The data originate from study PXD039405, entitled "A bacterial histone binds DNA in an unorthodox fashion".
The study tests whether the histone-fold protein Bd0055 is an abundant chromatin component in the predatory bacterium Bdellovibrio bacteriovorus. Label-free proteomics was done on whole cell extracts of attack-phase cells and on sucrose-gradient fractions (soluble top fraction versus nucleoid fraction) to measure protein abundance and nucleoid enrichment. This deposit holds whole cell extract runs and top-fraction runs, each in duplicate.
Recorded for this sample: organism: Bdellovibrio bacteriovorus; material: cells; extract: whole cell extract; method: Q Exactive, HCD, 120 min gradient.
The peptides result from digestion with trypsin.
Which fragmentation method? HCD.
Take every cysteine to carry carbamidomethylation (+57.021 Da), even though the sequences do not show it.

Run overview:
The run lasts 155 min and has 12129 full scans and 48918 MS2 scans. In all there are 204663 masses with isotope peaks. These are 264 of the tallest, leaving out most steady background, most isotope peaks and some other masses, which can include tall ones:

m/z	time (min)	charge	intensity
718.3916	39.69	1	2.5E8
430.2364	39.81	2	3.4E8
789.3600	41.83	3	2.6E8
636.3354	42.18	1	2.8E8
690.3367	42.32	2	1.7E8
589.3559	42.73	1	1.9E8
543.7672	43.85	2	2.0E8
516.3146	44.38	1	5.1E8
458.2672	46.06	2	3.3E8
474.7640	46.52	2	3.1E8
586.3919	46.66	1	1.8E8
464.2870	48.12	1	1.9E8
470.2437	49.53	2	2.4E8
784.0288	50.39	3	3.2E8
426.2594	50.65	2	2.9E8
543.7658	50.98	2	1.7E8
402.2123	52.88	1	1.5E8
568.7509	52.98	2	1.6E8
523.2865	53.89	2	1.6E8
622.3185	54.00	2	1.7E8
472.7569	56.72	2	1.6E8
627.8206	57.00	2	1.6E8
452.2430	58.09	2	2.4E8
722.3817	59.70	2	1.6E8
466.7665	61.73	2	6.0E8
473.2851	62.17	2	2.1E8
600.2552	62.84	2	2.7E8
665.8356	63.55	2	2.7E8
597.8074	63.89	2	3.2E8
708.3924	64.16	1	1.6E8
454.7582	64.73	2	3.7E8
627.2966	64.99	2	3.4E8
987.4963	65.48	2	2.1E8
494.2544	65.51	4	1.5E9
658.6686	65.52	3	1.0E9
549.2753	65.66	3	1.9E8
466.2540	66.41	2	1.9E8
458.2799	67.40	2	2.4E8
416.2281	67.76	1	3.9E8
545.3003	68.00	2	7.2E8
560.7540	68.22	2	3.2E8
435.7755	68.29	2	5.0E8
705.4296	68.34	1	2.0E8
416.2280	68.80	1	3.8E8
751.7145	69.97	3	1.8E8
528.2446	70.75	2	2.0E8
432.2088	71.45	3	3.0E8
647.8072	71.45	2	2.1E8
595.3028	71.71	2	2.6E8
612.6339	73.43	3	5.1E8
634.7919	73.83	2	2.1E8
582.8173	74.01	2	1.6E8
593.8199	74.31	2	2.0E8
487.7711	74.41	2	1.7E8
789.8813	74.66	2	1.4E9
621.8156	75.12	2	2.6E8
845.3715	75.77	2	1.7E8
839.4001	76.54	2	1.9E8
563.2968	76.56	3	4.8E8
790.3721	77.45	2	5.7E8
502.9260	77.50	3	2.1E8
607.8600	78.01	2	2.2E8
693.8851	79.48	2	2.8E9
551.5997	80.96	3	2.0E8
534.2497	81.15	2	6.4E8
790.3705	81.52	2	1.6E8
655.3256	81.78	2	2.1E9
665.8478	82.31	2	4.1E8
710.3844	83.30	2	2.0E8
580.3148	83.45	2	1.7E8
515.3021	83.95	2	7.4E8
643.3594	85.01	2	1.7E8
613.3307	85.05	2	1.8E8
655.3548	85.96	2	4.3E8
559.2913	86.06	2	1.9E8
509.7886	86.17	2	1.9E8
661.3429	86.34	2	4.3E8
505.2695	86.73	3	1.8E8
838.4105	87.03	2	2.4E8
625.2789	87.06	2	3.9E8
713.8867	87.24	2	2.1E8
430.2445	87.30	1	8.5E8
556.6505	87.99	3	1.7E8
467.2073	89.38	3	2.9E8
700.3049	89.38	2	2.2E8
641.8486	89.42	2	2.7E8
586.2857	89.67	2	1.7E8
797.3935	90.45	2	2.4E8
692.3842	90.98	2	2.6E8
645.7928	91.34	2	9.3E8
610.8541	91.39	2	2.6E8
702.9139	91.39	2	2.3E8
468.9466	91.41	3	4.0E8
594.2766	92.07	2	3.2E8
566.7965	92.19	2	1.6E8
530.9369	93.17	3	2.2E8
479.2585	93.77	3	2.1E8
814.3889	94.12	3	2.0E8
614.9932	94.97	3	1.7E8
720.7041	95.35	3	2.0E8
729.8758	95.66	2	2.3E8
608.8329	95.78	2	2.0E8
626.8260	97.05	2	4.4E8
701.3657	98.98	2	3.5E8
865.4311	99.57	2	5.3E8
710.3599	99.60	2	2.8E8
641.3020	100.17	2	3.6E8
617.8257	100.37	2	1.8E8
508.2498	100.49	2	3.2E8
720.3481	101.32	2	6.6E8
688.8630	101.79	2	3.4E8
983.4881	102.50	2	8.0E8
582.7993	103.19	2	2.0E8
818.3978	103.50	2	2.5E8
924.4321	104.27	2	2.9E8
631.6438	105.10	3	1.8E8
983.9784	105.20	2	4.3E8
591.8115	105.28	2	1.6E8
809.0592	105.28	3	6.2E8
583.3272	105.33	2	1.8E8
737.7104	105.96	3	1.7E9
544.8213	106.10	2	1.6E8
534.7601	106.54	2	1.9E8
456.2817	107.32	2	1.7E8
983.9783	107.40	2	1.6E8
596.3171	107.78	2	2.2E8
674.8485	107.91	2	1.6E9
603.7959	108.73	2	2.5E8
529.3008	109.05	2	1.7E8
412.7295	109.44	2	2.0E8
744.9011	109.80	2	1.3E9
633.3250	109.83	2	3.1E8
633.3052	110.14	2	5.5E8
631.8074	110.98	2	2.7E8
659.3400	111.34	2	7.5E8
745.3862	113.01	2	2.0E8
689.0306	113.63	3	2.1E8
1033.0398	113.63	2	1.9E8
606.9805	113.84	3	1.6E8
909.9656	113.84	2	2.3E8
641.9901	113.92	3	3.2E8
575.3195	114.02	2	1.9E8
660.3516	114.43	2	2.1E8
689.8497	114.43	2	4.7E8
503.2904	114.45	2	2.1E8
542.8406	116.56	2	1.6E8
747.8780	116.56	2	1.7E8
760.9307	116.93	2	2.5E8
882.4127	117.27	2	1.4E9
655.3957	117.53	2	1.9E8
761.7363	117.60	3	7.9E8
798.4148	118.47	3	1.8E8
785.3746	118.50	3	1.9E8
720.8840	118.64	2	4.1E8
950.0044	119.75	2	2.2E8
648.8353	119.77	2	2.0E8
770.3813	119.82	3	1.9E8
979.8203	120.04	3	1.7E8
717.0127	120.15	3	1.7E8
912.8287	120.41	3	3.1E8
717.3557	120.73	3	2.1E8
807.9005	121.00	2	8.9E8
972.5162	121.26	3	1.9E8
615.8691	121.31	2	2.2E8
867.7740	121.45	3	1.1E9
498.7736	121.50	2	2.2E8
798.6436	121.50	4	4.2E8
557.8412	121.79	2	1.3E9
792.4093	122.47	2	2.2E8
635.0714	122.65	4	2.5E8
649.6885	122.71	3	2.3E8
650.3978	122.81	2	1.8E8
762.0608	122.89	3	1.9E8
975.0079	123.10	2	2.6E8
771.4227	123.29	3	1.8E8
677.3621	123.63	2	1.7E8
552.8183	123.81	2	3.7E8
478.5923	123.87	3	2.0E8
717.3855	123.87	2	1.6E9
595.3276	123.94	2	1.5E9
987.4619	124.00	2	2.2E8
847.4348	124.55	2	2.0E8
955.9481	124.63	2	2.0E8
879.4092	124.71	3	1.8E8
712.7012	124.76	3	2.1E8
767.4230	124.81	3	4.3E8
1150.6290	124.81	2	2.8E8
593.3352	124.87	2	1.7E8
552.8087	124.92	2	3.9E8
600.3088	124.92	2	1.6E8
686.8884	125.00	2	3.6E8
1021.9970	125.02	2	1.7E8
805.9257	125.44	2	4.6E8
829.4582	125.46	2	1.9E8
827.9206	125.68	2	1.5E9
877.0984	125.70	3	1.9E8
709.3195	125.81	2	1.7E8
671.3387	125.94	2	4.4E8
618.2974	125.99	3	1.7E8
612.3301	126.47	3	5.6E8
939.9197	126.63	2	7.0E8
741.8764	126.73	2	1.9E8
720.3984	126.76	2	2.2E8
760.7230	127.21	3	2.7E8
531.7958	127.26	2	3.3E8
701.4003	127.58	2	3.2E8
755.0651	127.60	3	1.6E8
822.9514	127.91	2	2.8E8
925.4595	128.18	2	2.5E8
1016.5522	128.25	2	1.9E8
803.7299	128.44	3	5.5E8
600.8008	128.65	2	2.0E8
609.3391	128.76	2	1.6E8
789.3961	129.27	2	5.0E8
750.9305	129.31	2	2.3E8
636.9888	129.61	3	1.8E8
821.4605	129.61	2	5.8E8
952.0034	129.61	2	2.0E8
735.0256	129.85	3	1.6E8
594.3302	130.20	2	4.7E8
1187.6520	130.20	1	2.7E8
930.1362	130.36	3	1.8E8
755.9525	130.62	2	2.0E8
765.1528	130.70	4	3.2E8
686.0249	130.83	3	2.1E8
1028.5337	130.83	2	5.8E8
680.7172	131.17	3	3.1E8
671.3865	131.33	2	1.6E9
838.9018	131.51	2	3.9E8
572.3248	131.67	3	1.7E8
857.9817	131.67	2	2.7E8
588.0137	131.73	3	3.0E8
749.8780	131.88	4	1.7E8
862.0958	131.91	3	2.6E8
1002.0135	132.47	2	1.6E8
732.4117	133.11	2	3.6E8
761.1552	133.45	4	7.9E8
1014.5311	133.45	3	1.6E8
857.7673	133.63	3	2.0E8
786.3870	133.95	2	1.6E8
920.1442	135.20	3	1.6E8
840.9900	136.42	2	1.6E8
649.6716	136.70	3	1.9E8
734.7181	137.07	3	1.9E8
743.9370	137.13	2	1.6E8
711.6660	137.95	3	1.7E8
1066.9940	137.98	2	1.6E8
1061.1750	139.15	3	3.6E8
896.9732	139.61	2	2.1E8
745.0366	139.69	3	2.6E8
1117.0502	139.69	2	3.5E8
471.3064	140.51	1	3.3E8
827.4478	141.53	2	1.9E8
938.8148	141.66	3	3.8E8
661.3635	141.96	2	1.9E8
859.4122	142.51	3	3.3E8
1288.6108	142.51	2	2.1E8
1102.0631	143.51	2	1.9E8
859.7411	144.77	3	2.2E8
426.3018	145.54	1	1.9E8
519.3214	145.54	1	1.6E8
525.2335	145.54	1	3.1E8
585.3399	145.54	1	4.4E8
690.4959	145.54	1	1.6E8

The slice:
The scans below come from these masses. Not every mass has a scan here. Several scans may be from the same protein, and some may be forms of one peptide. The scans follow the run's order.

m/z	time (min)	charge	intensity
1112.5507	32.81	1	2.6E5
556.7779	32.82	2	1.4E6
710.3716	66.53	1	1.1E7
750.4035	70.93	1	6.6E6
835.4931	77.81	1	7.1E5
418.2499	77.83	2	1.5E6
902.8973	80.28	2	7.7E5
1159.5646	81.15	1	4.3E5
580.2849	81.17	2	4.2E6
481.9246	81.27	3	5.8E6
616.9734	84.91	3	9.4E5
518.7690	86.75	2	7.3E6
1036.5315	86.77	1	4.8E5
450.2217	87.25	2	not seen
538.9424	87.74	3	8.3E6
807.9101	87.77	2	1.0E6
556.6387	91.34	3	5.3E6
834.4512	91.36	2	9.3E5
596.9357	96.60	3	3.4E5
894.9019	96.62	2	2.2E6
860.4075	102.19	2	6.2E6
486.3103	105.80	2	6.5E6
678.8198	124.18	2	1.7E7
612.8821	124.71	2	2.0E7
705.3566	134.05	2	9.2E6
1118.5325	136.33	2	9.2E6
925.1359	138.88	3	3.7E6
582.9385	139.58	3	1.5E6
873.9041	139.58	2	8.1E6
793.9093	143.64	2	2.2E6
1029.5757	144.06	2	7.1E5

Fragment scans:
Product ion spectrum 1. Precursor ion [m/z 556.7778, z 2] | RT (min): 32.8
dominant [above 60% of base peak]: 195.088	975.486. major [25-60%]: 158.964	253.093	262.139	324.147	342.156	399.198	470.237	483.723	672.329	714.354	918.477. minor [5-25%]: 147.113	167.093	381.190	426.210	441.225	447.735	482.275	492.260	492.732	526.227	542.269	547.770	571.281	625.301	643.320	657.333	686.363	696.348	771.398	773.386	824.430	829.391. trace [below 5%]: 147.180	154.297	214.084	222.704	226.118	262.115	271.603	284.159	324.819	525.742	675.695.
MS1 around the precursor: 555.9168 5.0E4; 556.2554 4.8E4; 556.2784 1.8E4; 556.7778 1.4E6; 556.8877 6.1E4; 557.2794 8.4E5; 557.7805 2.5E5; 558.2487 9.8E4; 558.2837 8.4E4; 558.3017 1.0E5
Ion assignments:
- 147.113: y1+
- 167.093: a2+
- 195.088: b2+
- 253.093: int. HD
- 262.139: y2+
- 324.147: b3-H2O+
- 342.156: b3+
- 381.190: y3-H2O+
- 399.198: y3+
- 426.210: b8++
- 441.225: b4+
- 470.237: y4+
- 483.723: b9++
- 542.269: b5+
- 547.770: prec-H2O++
- 571.281: y5+
- 625.301: b6-H2O+
- 643.320: b6+
- 672.329: y6+
- 686.363: a7+
- 696.348: b7-H2O+
- 714.354: b7+
- 771.398: y7+
- 918.477: y8+
- 975.486: y9+
Call: HGFVTTAHDK (prob. 99%)

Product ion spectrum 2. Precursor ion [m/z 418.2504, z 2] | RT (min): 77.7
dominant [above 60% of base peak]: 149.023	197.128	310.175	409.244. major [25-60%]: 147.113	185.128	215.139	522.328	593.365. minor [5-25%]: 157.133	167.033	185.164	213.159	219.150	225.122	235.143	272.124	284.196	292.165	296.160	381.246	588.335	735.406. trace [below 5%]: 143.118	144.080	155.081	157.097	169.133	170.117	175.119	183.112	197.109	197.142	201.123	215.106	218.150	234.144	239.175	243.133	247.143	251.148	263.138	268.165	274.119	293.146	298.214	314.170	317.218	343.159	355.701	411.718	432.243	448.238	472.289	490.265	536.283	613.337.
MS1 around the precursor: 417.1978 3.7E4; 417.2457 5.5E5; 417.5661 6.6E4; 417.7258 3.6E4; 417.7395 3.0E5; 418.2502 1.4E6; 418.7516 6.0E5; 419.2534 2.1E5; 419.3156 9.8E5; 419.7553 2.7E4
Ion assignments:
- 147.113: y1+
- 157.133: int. IA-CO
- 185.128: int. IA
- 185.164: int. LV-CO
- 213.159: int. LV
- 215.139: a2+
- 225.122: b2-H2O+
- 235.143: int. VY-CO
- 243.133: b2+
- 263.138: int. VY
- 284.196: int. ALV
- 292.165: y2-H2O+
- 293.146: y2-NH3+
- 296.160: b3-H2O+
- 298.214: int. IAL
- 310.175: y2+
- 314.170: b3+
- 409.244: y3+
- 522.328: y4+
- 593.365: y5+
Call: EIALVYK (prob. 99%)
Apparently also in the isolation window: VFGVDVAK (2+), giving y2+ 218.150, b2+ 247.143, y3+ 317.218, y4+ 432.243, y6+ 588.335, y7+ 735.406

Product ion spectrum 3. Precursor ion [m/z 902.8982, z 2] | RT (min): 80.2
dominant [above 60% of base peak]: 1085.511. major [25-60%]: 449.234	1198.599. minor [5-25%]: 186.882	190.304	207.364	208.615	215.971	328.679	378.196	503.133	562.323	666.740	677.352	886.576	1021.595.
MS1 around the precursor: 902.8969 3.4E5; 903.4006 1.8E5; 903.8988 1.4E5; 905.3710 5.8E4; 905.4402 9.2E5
Ion assignments:
- 378.196: y4+
- 449.234: y5+
- 562.323: y6+
- 677.352: y7+
- 1085.511: y11+
- 1198.599: y12+
Call: NSM[Oxidation]EELGSTYDIASGSK (prob. 90%)

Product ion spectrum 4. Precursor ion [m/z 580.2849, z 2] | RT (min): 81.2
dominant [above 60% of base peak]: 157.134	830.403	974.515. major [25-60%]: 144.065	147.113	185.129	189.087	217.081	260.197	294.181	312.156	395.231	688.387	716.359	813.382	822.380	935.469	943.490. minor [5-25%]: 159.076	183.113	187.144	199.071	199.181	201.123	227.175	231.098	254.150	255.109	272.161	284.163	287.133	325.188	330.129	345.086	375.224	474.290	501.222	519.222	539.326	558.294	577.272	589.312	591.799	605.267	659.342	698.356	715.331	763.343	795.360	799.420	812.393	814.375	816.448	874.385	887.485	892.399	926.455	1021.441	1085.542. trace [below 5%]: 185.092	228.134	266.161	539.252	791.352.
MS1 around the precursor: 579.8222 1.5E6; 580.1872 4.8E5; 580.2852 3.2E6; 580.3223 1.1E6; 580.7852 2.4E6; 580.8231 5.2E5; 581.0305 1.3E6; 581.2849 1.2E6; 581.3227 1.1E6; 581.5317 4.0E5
Ion assignments:
- 147.113: y1+
- 189.087: a2+
- 199.071: b2-H2O+
- 217.081: b2+
- 294.181: y2+
- 312.156: b3-H2O+
- 395.231: y3+
- 558.294: y4+
- 659.342: y5+
- 698.356: y6-H2O+
- 716.359: y6+
- 812.393: y7-H2O+
- 813.382: y7-NH3+
- 830.403: y7+
- 926.455: y8-NH3+
- 943.490: y8+
Call: DTINGTYTFK (prob. 99%)
Apparently also in the isolation window: AISAQVDVDIK (2+), giving b2+ 185.129, y2+ 260.197, b3+ 272.161, y3+ 375.224, y4+ 474.290, y6+ 688.387, y7+ 816.448, y8+ 887.485, y9+ 974.515

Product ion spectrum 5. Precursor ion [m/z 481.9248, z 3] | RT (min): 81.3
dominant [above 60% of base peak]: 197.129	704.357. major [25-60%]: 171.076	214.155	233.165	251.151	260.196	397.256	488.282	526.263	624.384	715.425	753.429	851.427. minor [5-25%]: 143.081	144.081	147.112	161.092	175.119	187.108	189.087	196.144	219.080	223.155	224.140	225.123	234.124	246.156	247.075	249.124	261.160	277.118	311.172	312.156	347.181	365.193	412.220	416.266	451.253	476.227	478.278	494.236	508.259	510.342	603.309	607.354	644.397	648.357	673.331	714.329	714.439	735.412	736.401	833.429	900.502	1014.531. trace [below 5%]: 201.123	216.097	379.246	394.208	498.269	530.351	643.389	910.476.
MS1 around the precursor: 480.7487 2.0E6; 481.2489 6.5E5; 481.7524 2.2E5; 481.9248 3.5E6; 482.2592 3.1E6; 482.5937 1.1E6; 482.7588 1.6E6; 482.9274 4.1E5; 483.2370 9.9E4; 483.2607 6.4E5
Ion assignments:
- 147.112: y1+
- 214.155: a2+
- 224.140: b2-H2O+
- 225.123: b2-NH3+
- 260.196: y2+
- 311.172: b3-H2O+
- 312.156: b3-NH3+
- 365.193: int. NIH
- 379.246: y3-H2O+
- 397.256: y3+
- 412.220: b4-H2O+
- 478.278: int. NIHL
- 494.236: int. ENIH
- 510.342: y4+
- 526.263: b5-H2O+
- 607.354: y5-NH3+
- 624.384: y5+
- 673.331: b6-H2O+
- 735.412: y6-H2O+
- 736.401: y6-NH3+
- 753.429: y6+
- 900.502: y7+
- 1014.531: y8+
Call: QISTNFENIHLK (prob. 99%)
Apparently also in the isolation window: IFTDLEAR (2+), giving y1+ 175.119, y2+ 246.156, b2+ 261.160, y4+ 488.282, y5+ 603.309, y6+ 704.357, y7+ 851.427

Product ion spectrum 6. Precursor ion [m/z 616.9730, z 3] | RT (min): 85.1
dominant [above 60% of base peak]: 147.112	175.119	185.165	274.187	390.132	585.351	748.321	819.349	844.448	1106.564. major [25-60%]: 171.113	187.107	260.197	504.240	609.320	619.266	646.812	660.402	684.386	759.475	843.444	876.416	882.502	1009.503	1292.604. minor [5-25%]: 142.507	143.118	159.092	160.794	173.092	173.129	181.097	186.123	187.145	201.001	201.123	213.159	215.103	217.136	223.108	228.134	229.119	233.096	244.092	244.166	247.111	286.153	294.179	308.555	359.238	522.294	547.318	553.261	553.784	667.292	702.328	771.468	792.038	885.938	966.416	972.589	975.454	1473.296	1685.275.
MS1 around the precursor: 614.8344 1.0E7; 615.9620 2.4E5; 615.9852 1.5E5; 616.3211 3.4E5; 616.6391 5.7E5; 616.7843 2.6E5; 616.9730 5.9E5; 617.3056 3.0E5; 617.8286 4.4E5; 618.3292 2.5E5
Ion assignments:
- 175.119: y1+
- 286.153: y2-H2O+
- 504.240: y4+
- 619.266: y5+
- 684.386: b6+
- 748.321: y6+
- 819.349: y7+
- 882.502: b8+
- 966.416: y8+
Call: KVIDVEPTFAEDEAER with an M+1 precursor (prob. 90%)

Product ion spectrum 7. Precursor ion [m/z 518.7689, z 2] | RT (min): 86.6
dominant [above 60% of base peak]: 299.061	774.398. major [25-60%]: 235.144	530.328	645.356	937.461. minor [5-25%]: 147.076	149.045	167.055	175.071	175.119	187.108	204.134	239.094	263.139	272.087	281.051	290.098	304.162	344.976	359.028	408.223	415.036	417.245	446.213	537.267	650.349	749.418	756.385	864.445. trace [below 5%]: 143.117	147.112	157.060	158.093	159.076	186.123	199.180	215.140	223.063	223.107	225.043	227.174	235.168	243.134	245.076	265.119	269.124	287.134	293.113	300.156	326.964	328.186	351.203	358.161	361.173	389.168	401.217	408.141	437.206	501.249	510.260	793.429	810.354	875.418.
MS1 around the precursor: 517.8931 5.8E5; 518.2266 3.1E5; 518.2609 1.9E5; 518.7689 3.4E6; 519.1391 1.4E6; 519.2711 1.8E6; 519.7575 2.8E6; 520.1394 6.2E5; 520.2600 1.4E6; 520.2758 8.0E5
Ion assignments:
- 158.093: y1-NH3+
- 175.119: y1+
- 199.180: int. LL-CO
- 215.140: int. LE-CO
- 227.174: int. LL
- 235.144: a2+
- 243.134: int. LE
- 245.076: int. ED
- 263.139: b2+
- 265.119: int. YE-CO
- 287.134: y2-NH3+
- 293.113: int. YE
- 304.162: y2+
- 358.161: int. EDL
- 408.141: int. YED
- 417.245: y3+
- 510.260: prec-NH3++
- 530.328: y4+
- 645.356: y5+
- 756.385: y6-H2O+
- 774.398: y6+
- 937.461: y7+
Call: VYEDLLER (prob. 99%)
Apparently also in the isolation window: SSDVLEGFGK (2+), giving y1+ 147.112, b2+ 175.071, y2+ 204.134, b3+ 290.098, y3+ 351.203, b4+ 389.168, y4+ 408.223, y5+ 537.267, y6+ 650.349, y7+ 749.418, y8+ 864.445

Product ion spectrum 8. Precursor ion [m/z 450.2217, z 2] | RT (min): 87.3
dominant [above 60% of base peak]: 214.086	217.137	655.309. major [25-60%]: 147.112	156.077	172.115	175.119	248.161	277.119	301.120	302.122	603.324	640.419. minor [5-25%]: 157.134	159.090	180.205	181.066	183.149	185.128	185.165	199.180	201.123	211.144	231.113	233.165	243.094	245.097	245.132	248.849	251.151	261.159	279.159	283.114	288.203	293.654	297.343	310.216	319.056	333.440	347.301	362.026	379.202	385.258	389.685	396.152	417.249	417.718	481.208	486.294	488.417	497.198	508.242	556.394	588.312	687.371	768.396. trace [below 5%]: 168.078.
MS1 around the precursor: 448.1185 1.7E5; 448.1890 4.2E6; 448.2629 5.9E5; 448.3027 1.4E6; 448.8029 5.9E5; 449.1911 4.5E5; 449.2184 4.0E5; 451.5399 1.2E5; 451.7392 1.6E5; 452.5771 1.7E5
Ion assignments:
- 147.112: y1+
- 217.137: a2+
- 245.132: b2+
- 248.161: y2+
- 379.202: y3+
- 508.242: y4+
- 655.309: y5+
- 768.396: y6+
Call: MIFEMTK (prob. 99%)

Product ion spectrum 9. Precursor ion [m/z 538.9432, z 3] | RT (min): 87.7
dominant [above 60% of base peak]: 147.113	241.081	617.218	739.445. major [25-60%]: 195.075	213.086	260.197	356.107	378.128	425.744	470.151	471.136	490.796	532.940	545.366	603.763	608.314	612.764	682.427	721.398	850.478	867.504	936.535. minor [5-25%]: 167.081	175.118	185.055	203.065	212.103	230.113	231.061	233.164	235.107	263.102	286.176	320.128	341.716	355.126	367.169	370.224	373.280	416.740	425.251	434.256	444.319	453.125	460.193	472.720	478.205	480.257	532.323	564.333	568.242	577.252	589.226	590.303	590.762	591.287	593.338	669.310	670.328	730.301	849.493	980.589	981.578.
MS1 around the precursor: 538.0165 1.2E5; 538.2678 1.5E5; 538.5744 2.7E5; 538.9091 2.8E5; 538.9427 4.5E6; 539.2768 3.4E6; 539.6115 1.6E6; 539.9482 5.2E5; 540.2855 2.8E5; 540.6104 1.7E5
Ion assignments:
- 147.113: y1+
- 203.065: int. DD-CO
- 230.113: a2+
- 231.061: int. DD
- 235.107: int. DF-CO
- 241.081: b2-NH3+
- 260.197: y2+
- 263.102: int. DF
- 286.176: int. TAL
- 341.716: y6++
- 355.126: b3-H2O+
- 356.107: b3-NH3+
- 370.224: y7++
- 373.280: y3+
- 378.128: int. DDF
- 425.251: y8-H2O++
- 425.744: y8-NH3++
- 434.256: y8++
- 444.319: y4+
- 470.151: b4-H2O+
- 471.136: b4-NH3+
- 490.796: y9++
- 532.940: prec-H2O+++
- 545.366: y5+
- 564.333: y10++
- 577.252: b10-H2O++
- 612.764: b11-H2O++
- 617.218: b5-H2O+
- 669.310: b12-H2O++
- 682.427: y6+
- 730.301: b6-H2O+
- 739.445: y7+
- 849.493: y8-H2O+
- 850.478: y8-NH3+
- 867.504: y8+
- 980.589: y9+
Call: QEDDFIQGHTALLK (prob. 99%)

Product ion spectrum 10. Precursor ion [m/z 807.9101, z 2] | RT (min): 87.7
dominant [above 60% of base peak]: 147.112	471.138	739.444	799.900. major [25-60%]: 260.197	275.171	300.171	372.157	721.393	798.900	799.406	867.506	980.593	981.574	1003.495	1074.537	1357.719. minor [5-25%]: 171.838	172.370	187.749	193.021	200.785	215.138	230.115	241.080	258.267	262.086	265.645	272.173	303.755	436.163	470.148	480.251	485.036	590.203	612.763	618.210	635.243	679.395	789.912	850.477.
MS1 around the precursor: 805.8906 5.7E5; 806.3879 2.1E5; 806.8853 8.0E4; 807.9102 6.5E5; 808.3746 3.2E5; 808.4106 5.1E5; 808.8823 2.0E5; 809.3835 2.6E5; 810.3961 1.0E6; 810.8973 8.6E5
Same neutral mass as scan 9, at another charge and at about the same time. Recurring here: that scan's y1+, y2+, y7+, y8+ and y9+.
Ion assignments:
- 147.112: y1+
- 230.115: a2+
- 241.080: b2-NH3+
- 260.197: y2+
- 470.148: b4-H2O+
- 471.138: b4-NH3+
- 612.763: b11-H2O++
- 618.210: b5-NH3+
- 739.444: y7+
- 798.900: prec-H2O++
- 799.406: prec-NH3++
- 850.477: y8-NH3+
- 867.506: y8+
- 980.593: y9+
- 1357.719: y12+
Call: QEDDFIQGHTALLK (prob. 90%)

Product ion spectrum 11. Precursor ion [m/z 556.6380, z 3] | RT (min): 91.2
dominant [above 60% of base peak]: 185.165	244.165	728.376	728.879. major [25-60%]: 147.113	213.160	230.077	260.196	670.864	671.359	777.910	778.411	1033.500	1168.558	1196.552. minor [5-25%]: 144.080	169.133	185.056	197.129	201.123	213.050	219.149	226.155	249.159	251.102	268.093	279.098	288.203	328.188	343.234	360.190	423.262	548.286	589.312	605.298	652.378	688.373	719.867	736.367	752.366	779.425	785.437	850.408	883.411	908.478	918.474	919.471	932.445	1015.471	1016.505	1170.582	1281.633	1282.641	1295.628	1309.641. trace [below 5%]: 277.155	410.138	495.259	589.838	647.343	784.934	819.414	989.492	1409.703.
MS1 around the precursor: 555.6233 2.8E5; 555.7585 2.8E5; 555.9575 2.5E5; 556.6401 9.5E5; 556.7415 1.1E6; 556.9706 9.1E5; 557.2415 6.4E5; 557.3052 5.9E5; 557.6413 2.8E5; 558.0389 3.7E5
Ion assignments:
- 147.113: y1+
- 185.165: a2+
- 213.160: b2+
- 260.196: y2+
- 328.188: b3+
- 423.262: y3+
- 548.286: int. DYLR
- 670.864: y11++
- 719.867: y12-NH3++
- 728.376: y12++
- 728.879: y12++ isotope
- 777.910: y13++
- 908.478: y8+
Call: IVDYLRPETGTYLK (prob. 99%)
Apparently also in the isolation window: DNMFM[Oxidation]DVPK (2+), giving b2+ 230.077, y2+ 244.165, y3+ 343.234, y5+ 605.298, y6+ 752.366, y7+ 883.411

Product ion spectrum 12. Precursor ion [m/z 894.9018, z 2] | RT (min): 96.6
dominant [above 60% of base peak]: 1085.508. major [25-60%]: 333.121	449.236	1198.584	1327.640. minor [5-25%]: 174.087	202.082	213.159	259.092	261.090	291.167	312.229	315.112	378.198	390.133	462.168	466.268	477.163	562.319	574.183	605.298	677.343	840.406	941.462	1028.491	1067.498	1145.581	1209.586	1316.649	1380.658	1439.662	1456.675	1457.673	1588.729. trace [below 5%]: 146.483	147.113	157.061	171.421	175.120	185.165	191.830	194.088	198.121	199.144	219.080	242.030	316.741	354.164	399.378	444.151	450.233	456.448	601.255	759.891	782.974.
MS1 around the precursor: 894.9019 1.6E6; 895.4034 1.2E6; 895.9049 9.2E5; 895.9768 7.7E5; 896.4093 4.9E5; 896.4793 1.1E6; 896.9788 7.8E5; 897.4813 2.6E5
Relative to scan 3, this peptide measures about 15.99 Da lighter. The peaks in common include scan 3's y4+, y5+, y6+, y7+, y11+ and y12+.
Ion assignments:
- 147.113: y1+
- 174.087: a2+
- 202.082: b2+
- 219.080: int. SM
- 259.092: int. EE
- 261.090: int. ME
- 291.167: y3+
- 315.112: b3-H2O+
- 333.121: b3+
- 378.198: y4+
- 390.133: int. MEE
- 444.151: b4-H2O+
- 449.236: y5+
- 462.168: b4+
- 477.163: int. SMEE
- 562.319: y6+
- 574.183: b5-NH3+
- 677.343: y7+
- 840.406: y8+
- 941.462: y9+
- 1028.491: y10+
- 1067.498: y11-H2O+
- 1085.508: y11+
- 1198.584: y12+
- 1327.640: y13+
- 1439.662: y14-NH3+
- 1456.675: y14+
- 1457.673: y14+ isotope
Call: NSMEELGSTYDIASGSK (prob. 99%)

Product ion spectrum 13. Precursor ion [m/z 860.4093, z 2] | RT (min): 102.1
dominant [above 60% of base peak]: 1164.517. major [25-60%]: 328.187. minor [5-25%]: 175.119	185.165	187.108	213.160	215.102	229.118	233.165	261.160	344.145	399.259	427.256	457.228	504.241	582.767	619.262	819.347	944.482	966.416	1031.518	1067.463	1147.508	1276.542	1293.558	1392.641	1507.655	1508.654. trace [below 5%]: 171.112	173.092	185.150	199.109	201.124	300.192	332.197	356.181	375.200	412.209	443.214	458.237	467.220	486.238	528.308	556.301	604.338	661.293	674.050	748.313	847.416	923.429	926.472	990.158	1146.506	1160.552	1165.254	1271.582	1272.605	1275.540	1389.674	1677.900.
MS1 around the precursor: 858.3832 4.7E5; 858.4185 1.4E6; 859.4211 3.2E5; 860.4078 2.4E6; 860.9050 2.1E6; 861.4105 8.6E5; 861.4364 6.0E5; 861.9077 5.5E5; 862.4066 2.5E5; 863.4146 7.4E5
Ion assignments:
- 171.112: int. PT-CO
- 175.119: y1+
- 185.165: a2+
- 187.108: int. DV-CO
- 199.109: int. PT
- 201.124: int. ID-CO
- 213.160: b2+
- 215.102: int. DV
- 229.118: int. ID
- 300.192: a3+
- 328.187: b3+
- 344.145: int. DVE
- 375.200: y3+
- 399.259: a4+
- 427.256: b4+
- 457.228: int. IDVE
- 504.241: y4+
- 556.301: b5+
- 582.767: y10++
- 619.262: y5+
- 748.313: y6+
- 819.347: y7+
- 966.416: y8+
- 1067.463: y9+
- 1146.506: y10-H2O+
- 1147.508: y10-H2O+ isotope
- 1164.517: y10+
- 1275.540: y11-H2O+
- 1276.542: y11-NH3+
- 1293.558: y11+
- 1392.641: y12+
- 1507.655: y13+
- 1508.654: y13+ isotope
Call: VIDVEPTFAEDEAER (prob. 99%)

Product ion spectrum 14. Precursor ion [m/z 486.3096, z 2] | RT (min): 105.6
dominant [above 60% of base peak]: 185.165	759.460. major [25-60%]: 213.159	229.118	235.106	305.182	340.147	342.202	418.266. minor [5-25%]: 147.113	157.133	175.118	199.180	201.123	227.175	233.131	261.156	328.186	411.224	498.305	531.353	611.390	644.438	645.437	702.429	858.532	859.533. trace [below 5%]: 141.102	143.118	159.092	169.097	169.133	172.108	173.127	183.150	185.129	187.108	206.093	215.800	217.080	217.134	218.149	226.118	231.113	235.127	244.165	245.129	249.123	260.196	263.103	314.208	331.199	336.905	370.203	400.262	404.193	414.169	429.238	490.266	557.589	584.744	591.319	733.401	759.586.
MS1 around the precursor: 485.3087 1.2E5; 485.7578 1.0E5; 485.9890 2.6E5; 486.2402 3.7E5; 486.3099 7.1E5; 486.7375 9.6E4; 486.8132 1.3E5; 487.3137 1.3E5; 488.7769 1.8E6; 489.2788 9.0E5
Ion assignments:
- 147.113: y1+
- 185.165: a2+
- 199.180: int. LI-CO
- 201.123: y2-NH3+
- 213.159: b2+
- 218.149: y2+
- 227.175: int. LI
- 229.118: int. DL
- 305.182: y3+
- 314.208: y6-NH3++
- 328.186: b3+
- 342.202: int. DLI
- 418.266: y4+
- 531.353: y5+
- 644.438: y6+
- 759.460: y7+
- 858.532: y8+
Call: LVDLILSAK (prob. 99%)

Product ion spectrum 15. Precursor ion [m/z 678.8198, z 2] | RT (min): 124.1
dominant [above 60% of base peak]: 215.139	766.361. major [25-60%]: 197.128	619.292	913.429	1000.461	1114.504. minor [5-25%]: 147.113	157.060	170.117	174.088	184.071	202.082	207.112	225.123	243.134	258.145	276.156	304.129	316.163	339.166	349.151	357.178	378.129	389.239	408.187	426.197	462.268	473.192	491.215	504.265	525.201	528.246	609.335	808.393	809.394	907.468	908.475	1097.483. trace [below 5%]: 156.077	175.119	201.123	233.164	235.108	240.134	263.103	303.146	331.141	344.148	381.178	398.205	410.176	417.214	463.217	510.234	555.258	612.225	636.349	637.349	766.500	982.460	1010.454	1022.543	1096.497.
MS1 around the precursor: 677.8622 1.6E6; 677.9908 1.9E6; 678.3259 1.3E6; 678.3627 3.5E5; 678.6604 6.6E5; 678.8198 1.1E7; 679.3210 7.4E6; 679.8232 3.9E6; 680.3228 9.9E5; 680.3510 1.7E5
Ion assignments:
- 147.113: y1+
- 174.088: int. NS-CO
- 184.071: int. NS-H2O
- 202.082: int. NS
- 207.112: int. SF-CO
- 215.139: a2+
- 225.123: b2-H2O+
- 235.108: int. SF
- 243.134: b2+
- 258.145: y2-H2O+
- 263.103: int. FD
- 276.156: y2+
- 331.141: int. NSF-H2O
- 339.166: b3-H2O+
- 344.148: int. DDL
- 349.151: int. NSF
- 357.178: b3+
- 378.129: int. FDD
- 389.239: y3+
- 426.197: b4-H2O+
- 491.215: int. FDDL
- 504.265: y4+
- 525.201: int. FFDD
- 619.292: y5+
- 766.361: y6+
- 913.429: y7+
- 1000.461: y8+
- 1096.497: y9-H2O+
- 1097.483: y9-NH3+
- 1114.504: y9+
Call: EINSFFDDLEK (prob. 99%)

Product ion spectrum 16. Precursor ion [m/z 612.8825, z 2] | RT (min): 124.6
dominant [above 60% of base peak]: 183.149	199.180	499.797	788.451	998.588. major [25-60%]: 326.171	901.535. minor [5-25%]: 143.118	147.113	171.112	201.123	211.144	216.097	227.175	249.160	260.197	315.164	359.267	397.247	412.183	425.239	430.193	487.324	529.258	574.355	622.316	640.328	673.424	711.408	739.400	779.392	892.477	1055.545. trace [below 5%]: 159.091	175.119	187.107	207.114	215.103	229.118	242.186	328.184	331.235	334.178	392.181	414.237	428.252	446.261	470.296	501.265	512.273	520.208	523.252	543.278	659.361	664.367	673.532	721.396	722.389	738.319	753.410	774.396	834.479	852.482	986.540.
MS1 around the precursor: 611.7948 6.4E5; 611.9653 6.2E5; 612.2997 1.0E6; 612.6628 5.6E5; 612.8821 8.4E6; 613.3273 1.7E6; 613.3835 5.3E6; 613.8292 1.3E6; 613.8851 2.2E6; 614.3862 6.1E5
Ion assignments:
- 147.113: y1+
- 183.149: int. IP-CO
- 187.107: int. VS
- 199.180: a2+
- 201.123: int. LD-CO
- 211.144: int. IP
- 215.103: int. DV
- 216.097: int. SQ
- 227.175: b2+
- 229.118: int. LD
- 242.186: y2-H2O+
- 260.197: y2+
- 315.164: int. VSQ
- 326.171: int. PLD
- 328.184: int. LDV
- 359.267: y3+
- 414.237: int. VSQV
- 425.239: int. PLDV
- 428.252: int. SQVL
- 430.193: int. DVSQ
- 470.296: y4-NH3+
- 487.324: y4+
- 499.797: y9++
- 512.273: int. PLDVS
- 574.355: y5+
- 640.328: int. PLDVSQ
- 673.424: y6+
- 788.451: y7+
- 901.535: y8+
- 998.588: y9+
Call: IIPLDVSQVLK (prob. 99%)
Apparently also in the isolation window: AVYLDFADAIK (2+), giving b2+ 171.112, y3+ 331.235, b3+ 334.178, y4+ 446.261, y6+ 664.367, y7+ 779.392, y8+ 892.477, y9+ 1055.545

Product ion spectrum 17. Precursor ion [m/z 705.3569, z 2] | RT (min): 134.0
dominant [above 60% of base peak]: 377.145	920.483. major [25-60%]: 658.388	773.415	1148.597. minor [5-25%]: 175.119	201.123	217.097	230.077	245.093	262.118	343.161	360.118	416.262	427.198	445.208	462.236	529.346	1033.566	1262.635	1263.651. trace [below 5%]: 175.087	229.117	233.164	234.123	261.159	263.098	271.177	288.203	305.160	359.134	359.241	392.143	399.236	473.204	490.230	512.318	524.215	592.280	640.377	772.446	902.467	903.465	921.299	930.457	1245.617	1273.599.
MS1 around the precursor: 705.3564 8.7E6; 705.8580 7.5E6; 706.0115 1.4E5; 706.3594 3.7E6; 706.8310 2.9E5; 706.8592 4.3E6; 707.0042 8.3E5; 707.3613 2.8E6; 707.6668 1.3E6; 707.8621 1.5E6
Ion assignments:
- 175.119: y1+
- 201.123: int. DI-CO
- 229.117: int. DI
- 230.077: int. ND
- 233.164: int. IF-CO
- 234.123: a2+
- 245.093: b2-NH3+
- 261.159: int. IF
- 262.118: b2+
- 271.177: y2-NH3+
- 288.203: y2+
- 343.161: int. NDI
- 359.134: b3-H2O+
- 359.241: y3+
- 360.118: b3-NH3+
- 377.145: b3+
- 392.143: int. FDE
- 399.236: y4-NH3+
- 416.262: y4+
- 462.236: a4+
- 473.204: b4-NH3+
- 490.230: b4+
- 512.318: y5-NH3+
- 529.346: y5+
- 640.377: y6-H2O+
- 658.388: y6+
- 773.415: y7+
- 902.467: y8-H2O+
- 903.465: y8-NH3+
- 920.483: y8+
- 1033.566: y9+
- 1148.597: y10+
- 1245.617: y11-NH3+
- 1262.635: y11+
Call: FNDIFDELGALR (prob. 99%)

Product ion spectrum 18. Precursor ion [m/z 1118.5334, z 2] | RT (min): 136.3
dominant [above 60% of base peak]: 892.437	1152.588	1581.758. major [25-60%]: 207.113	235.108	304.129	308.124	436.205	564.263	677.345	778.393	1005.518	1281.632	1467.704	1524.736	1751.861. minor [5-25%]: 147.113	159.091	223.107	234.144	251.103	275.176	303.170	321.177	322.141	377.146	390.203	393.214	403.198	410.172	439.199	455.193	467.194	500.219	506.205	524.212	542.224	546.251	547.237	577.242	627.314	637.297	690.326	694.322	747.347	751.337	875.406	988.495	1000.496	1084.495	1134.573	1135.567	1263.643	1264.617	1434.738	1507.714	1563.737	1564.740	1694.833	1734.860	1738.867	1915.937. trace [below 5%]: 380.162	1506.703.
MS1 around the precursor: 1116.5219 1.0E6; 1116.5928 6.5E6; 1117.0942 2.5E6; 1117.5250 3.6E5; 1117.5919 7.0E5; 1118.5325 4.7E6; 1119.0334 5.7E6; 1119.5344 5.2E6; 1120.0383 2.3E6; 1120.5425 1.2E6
Ion assignments:
- 147.113: y1+
- 159.091: imm(W)
- 207.113: a2+
- 223.107: int. SY-CO
- 234.144: y2+
- 235.108: b2+
- 251.103: int. SY
- 303.170: y3-H2O+
- 304.129: b3-H2O+
- 308.124: int. SYG
- 321.177: y3+
- 322.141: b3+
- 390.203: int. EFL
- 436.205: y4+
- 455.193: int. FSYG
- 467.194: b4-H2O+
- 524.212: b5-H2O+
- 542.224: b5+
- 546.251: y5-H2O+
- 547.237: y5-NH3+
- 564.263: y5+
- 637.297: b6-H2O+
- 677.345: y6+
- 694.322: b7-H2O+
- 751.337: b8-H2O+
- 778.393: y7+
- 875.406: y8-NH3+
- 892.437: y8+
- 988.495: y9-NH3+
- 1005.518: y9+
- 1134.573: y10-H2O+
- 1135.567: y10-NH3+
- 1152.588: y10+
- 1264.617: y11-NH3+
- 1281.632: y11+
- 1467.704: y12+
- 1507.714: y13-NH3+
- 1524.736: y13+
- 1563.737: y14-H2O+
- 1564.740: y14-NH3+
- 1581.758: y14+
- 1694.833: y15+
- 1751.861: y16+
Call: SFSYGLGGWEFLNTLQDSSK (prob. 99%)

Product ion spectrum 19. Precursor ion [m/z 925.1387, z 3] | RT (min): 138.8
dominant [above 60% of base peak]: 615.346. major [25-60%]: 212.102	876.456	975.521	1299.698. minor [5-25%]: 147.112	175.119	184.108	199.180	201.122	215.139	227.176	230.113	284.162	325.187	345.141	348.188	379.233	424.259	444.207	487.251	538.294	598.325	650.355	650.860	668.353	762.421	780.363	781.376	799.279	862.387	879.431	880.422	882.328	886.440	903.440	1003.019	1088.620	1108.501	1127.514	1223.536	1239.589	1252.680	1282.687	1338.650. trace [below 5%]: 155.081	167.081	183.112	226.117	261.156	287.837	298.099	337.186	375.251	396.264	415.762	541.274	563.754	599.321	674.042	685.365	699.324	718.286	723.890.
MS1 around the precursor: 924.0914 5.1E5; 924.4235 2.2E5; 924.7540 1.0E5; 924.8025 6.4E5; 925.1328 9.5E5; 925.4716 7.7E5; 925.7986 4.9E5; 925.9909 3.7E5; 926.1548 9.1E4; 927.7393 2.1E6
Ion assignments:
- 147.112: y1+
- 155.081: int. PG
- 183.112: int. IS-H2O
- 184.108: int. PN-CO
- 199.180: a2+
- 201.122: int. IS
- 212.102: int. PN
- 215.139: int. TI
- 227.176: b2+
- 261.156: y2+
- 325.187: int. PNL
- 348.188: y3+
- 538.294: int. PNLVN
- 598.325: y6-NH3+
- 615.346: y6+
- 650.355: y12++
- 650.860: y12++ isotope
- 685.365: int. PNLVNF
- 699.324: b7+
- 723.890: y13++
- 762.421: y7+
- 862.387: b8+
- 876.456: y8+
- 975.521: y9+
- 1088.620: y10+
- 1108.501: b10-H2O+
- 1239.589: b11+
- 1282.687: y12-NH3+
- 1299.698: y12+
Call: IIGDGENYYTISFPNLVNFPGISNK with an M+1 precursor (prob. 99%)

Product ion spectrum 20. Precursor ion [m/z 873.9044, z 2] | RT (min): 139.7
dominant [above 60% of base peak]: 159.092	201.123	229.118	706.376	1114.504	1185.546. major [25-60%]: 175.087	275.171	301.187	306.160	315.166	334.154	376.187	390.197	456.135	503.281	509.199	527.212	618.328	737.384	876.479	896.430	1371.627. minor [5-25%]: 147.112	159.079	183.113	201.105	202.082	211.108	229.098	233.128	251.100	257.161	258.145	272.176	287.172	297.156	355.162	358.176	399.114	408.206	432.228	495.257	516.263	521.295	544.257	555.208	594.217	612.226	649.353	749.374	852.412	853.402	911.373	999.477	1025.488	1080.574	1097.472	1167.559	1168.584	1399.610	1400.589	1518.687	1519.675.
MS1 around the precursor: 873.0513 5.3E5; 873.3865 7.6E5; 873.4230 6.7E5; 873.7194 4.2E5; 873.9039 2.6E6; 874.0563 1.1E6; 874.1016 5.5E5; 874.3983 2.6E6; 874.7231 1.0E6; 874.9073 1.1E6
Ion assignments:
- 147.112: y1+
- 159.092: imm(W)
- 201.123: a2+
- 211.108: b2-H2O+
- 229.118: b2+
- 257.161: y2-H2O+
- 258.145: y2-NH3+
- 275.171: y2+
- 306.160: int. FW-CO
- 334.154: int. FW
- 358.176: b3-H2O+
- 376.187: b3+
- 390.197: y3+
- 503.281: y4+
- 544.257: b4-H2O+
- 737.384: y6+
- 852.412: y7+
- 999.477: y8+
- 1114.504: y9+
- 1185.546: y10+
- 1371.627: y11+
- 1518.687: y12+
Call: EVFWADFDSFLDQK (prob. 99%)

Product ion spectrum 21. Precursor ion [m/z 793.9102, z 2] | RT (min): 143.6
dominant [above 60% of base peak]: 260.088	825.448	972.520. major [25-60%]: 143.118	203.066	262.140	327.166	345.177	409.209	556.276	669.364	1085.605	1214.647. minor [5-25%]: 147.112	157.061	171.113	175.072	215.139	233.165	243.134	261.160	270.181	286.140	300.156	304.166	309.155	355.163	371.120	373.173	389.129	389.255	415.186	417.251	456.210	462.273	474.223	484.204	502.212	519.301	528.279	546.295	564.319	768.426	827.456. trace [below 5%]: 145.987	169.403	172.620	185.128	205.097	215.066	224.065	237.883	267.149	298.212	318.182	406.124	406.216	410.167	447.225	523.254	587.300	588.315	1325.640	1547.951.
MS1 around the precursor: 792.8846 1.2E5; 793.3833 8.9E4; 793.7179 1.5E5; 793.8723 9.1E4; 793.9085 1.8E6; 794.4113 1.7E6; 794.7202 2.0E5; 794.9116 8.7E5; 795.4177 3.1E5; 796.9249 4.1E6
Ion assignments:
- 143.118: int. GI-CO
- 147.112: y1+
- 171.113: int. GI
- 175.072: a2+
- 203.066: b2+
- 205.097: int. FG
- 215.139: int. IE-CO
- 233.165: int. IF-CO
- 243.134: int. IE
- 260.088: b3+
- 261.160: int. IF
- 262.140: y2+
- 270.181: int. GVL
- 286.140: int. DGI
- 300.156: int. GIE
- 304.166: int. FGV
- 318.182: int. IFG
- 345.177: a4+
- 355.163: b4-H2O+
- 373.173: b4+
- 409.209: y3+
- 415.186: int. DGIE
- 417.251: int. IFGV
- 447.225: int. EIFG
- 474.223: a5+
- 484.204: b5-H2O+
- 502.212: b5+
- 523.254: int. LFFD
- 556.276: y4+
- 669.364: y5+
- 768.426: y6+
- 825.448: y7+
- 972.520: y8+
- 1085.605: y9+
- 1214.647: y10+
Call: SDGIEIFGVLFFDK (prob. 99%)

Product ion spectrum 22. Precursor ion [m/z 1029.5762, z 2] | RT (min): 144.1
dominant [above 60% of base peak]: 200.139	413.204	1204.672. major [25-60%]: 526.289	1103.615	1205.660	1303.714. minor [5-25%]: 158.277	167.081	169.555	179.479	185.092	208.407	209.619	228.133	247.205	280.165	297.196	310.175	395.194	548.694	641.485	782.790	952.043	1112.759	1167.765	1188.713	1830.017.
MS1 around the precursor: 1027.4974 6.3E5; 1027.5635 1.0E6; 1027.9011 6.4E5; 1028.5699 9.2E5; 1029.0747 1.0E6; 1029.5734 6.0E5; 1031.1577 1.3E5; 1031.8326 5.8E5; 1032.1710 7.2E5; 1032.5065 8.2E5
Ion assignments:
- 167.081: int. PS-H2O
- 185.092: int. PS
- 200.139: a2+
- 228.133: b2+
- 297.196: a3+
- 310.175: y2+
- 395.194: b4-NH3+
- 413.204: int. PSID
- 1103.615: y9+
- 1204.672: y10+
- 1303.714: y11+
Call: NLPSIDLVTGYSLLFLYK with an M+2 precursor (prob. 90%)

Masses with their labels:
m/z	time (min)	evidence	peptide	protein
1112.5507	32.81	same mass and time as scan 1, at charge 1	HGFVTTAHDK	Uncharacterized protein (Q6MJT8)
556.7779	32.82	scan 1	HGFVTTAHDK	Uncharacterized protein (Q6MJT8)
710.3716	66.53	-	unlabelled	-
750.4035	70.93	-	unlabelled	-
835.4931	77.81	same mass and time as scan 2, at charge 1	EIALVYK	Uncharacterized protein (Q6MJT8)
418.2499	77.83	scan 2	EIALVYK	Uncharacterized protein (Q6MJT8)
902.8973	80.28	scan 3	NSM[Oxidation]EELGSTYDIASGSK	Uncharacterized protein (Q6MJT8)
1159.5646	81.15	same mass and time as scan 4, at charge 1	DTINGTYTFK	Uncharacterized protein (Q6MJT8)
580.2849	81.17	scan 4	DTINGTYTFK	Uncharacterized protein (Q6MJT8)
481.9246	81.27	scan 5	QISTNFENIHLK	Uncharacterized protein (Q6MJT8)
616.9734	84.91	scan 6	KVIDVEPTFAEDEAER with an M+1 precursor	Uncharacterized protein (Q6MJT8)
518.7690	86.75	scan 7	VYEDLLER	Uncharacterized protein (Q6MJT8)
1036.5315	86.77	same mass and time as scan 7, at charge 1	VYEDLLER	Uncharacterized protein (Q6MJT8)
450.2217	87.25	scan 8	MIFEMTK	Uncharacterized protein (Q6MJT8)
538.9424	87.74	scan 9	QEDDFIQGHTALLK	Uncharacterized protein (Q6MJT8)
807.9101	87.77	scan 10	QEDDFIQGHTALLK	Uncharacterized protein (Q6MJT8)
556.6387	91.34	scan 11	IVDYLRPETGTYLK	Uncharacterized protein (Q6MJT8)
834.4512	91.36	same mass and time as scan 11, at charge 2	IVDYLRPETGTYLK	Uncharacterized protein (Q6MJT8)
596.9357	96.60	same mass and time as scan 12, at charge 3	NSMEELGSTYDIASGSK	Uncharacterized protein (Q6MJT8)
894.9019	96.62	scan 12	NSMEELGSTYDIASGSK	Uncharacterized protein (Q6MJT8)
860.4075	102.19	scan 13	VIDVEPTFAEDEAER	Uncharacterized protein (Q6MJT8)
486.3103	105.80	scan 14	LVDLILSAK	Uncharacterized protein (Q6MJT8)
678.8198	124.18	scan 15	EINSFFDDLEK	Uncharacterized protein (Q6MJT8)
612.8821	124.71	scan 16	IIPLDVSQVLK	Uncharacterized protein (Q6MJT8)
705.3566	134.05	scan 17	FNDIFDELGALR	Uncharacterized protein (Q6MJT8)
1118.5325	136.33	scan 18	SFSYGLGGWEFLNTLQDSSK	Uncharacterized protein (Q6MJT8)
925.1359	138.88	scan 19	IIGDGENYYTISFPNLVNFPGISNK with an M+1 precursor	Uncharacterized protein (Q6MJT8)
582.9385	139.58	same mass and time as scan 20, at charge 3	EVFWADFDSFLDQK	Uncharacterized protein (Q6MJT8)
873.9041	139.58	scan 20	EVFWADFDSFLDQK	Uncharacterized protein (Q6MJT8)
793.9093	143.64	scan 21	SDGIEIFGVLFFDK	Uncharacterized protein (Q6MJT8)
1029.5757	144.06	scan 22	NLPSIDLVTGYSLLFLYK with an M+2 precursor	Uncharacterized protein (Q6MJT8)

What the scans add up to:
- Scans 1, 2, 3, 4, 5, 6, 7, 8, 9, 10, 11, 12, 13, 14, 15, 16, 17, 18, 19, 20, 21 and 22: 20 peptides of Uncharacterized protein (Bd2680, Q6MJT8). These scans cover residues 943-956, 961-974, 976-982, 999-1023, 1051-1057, 1093-1101, 1114-1134, 1168-1187, 1298-1315, 1341-1357, 1363-1373, 1389-1396, 1398-1409, 1420-1435, 1438-1449, 1455-1482 and 1502-1511 of its 1572 residues.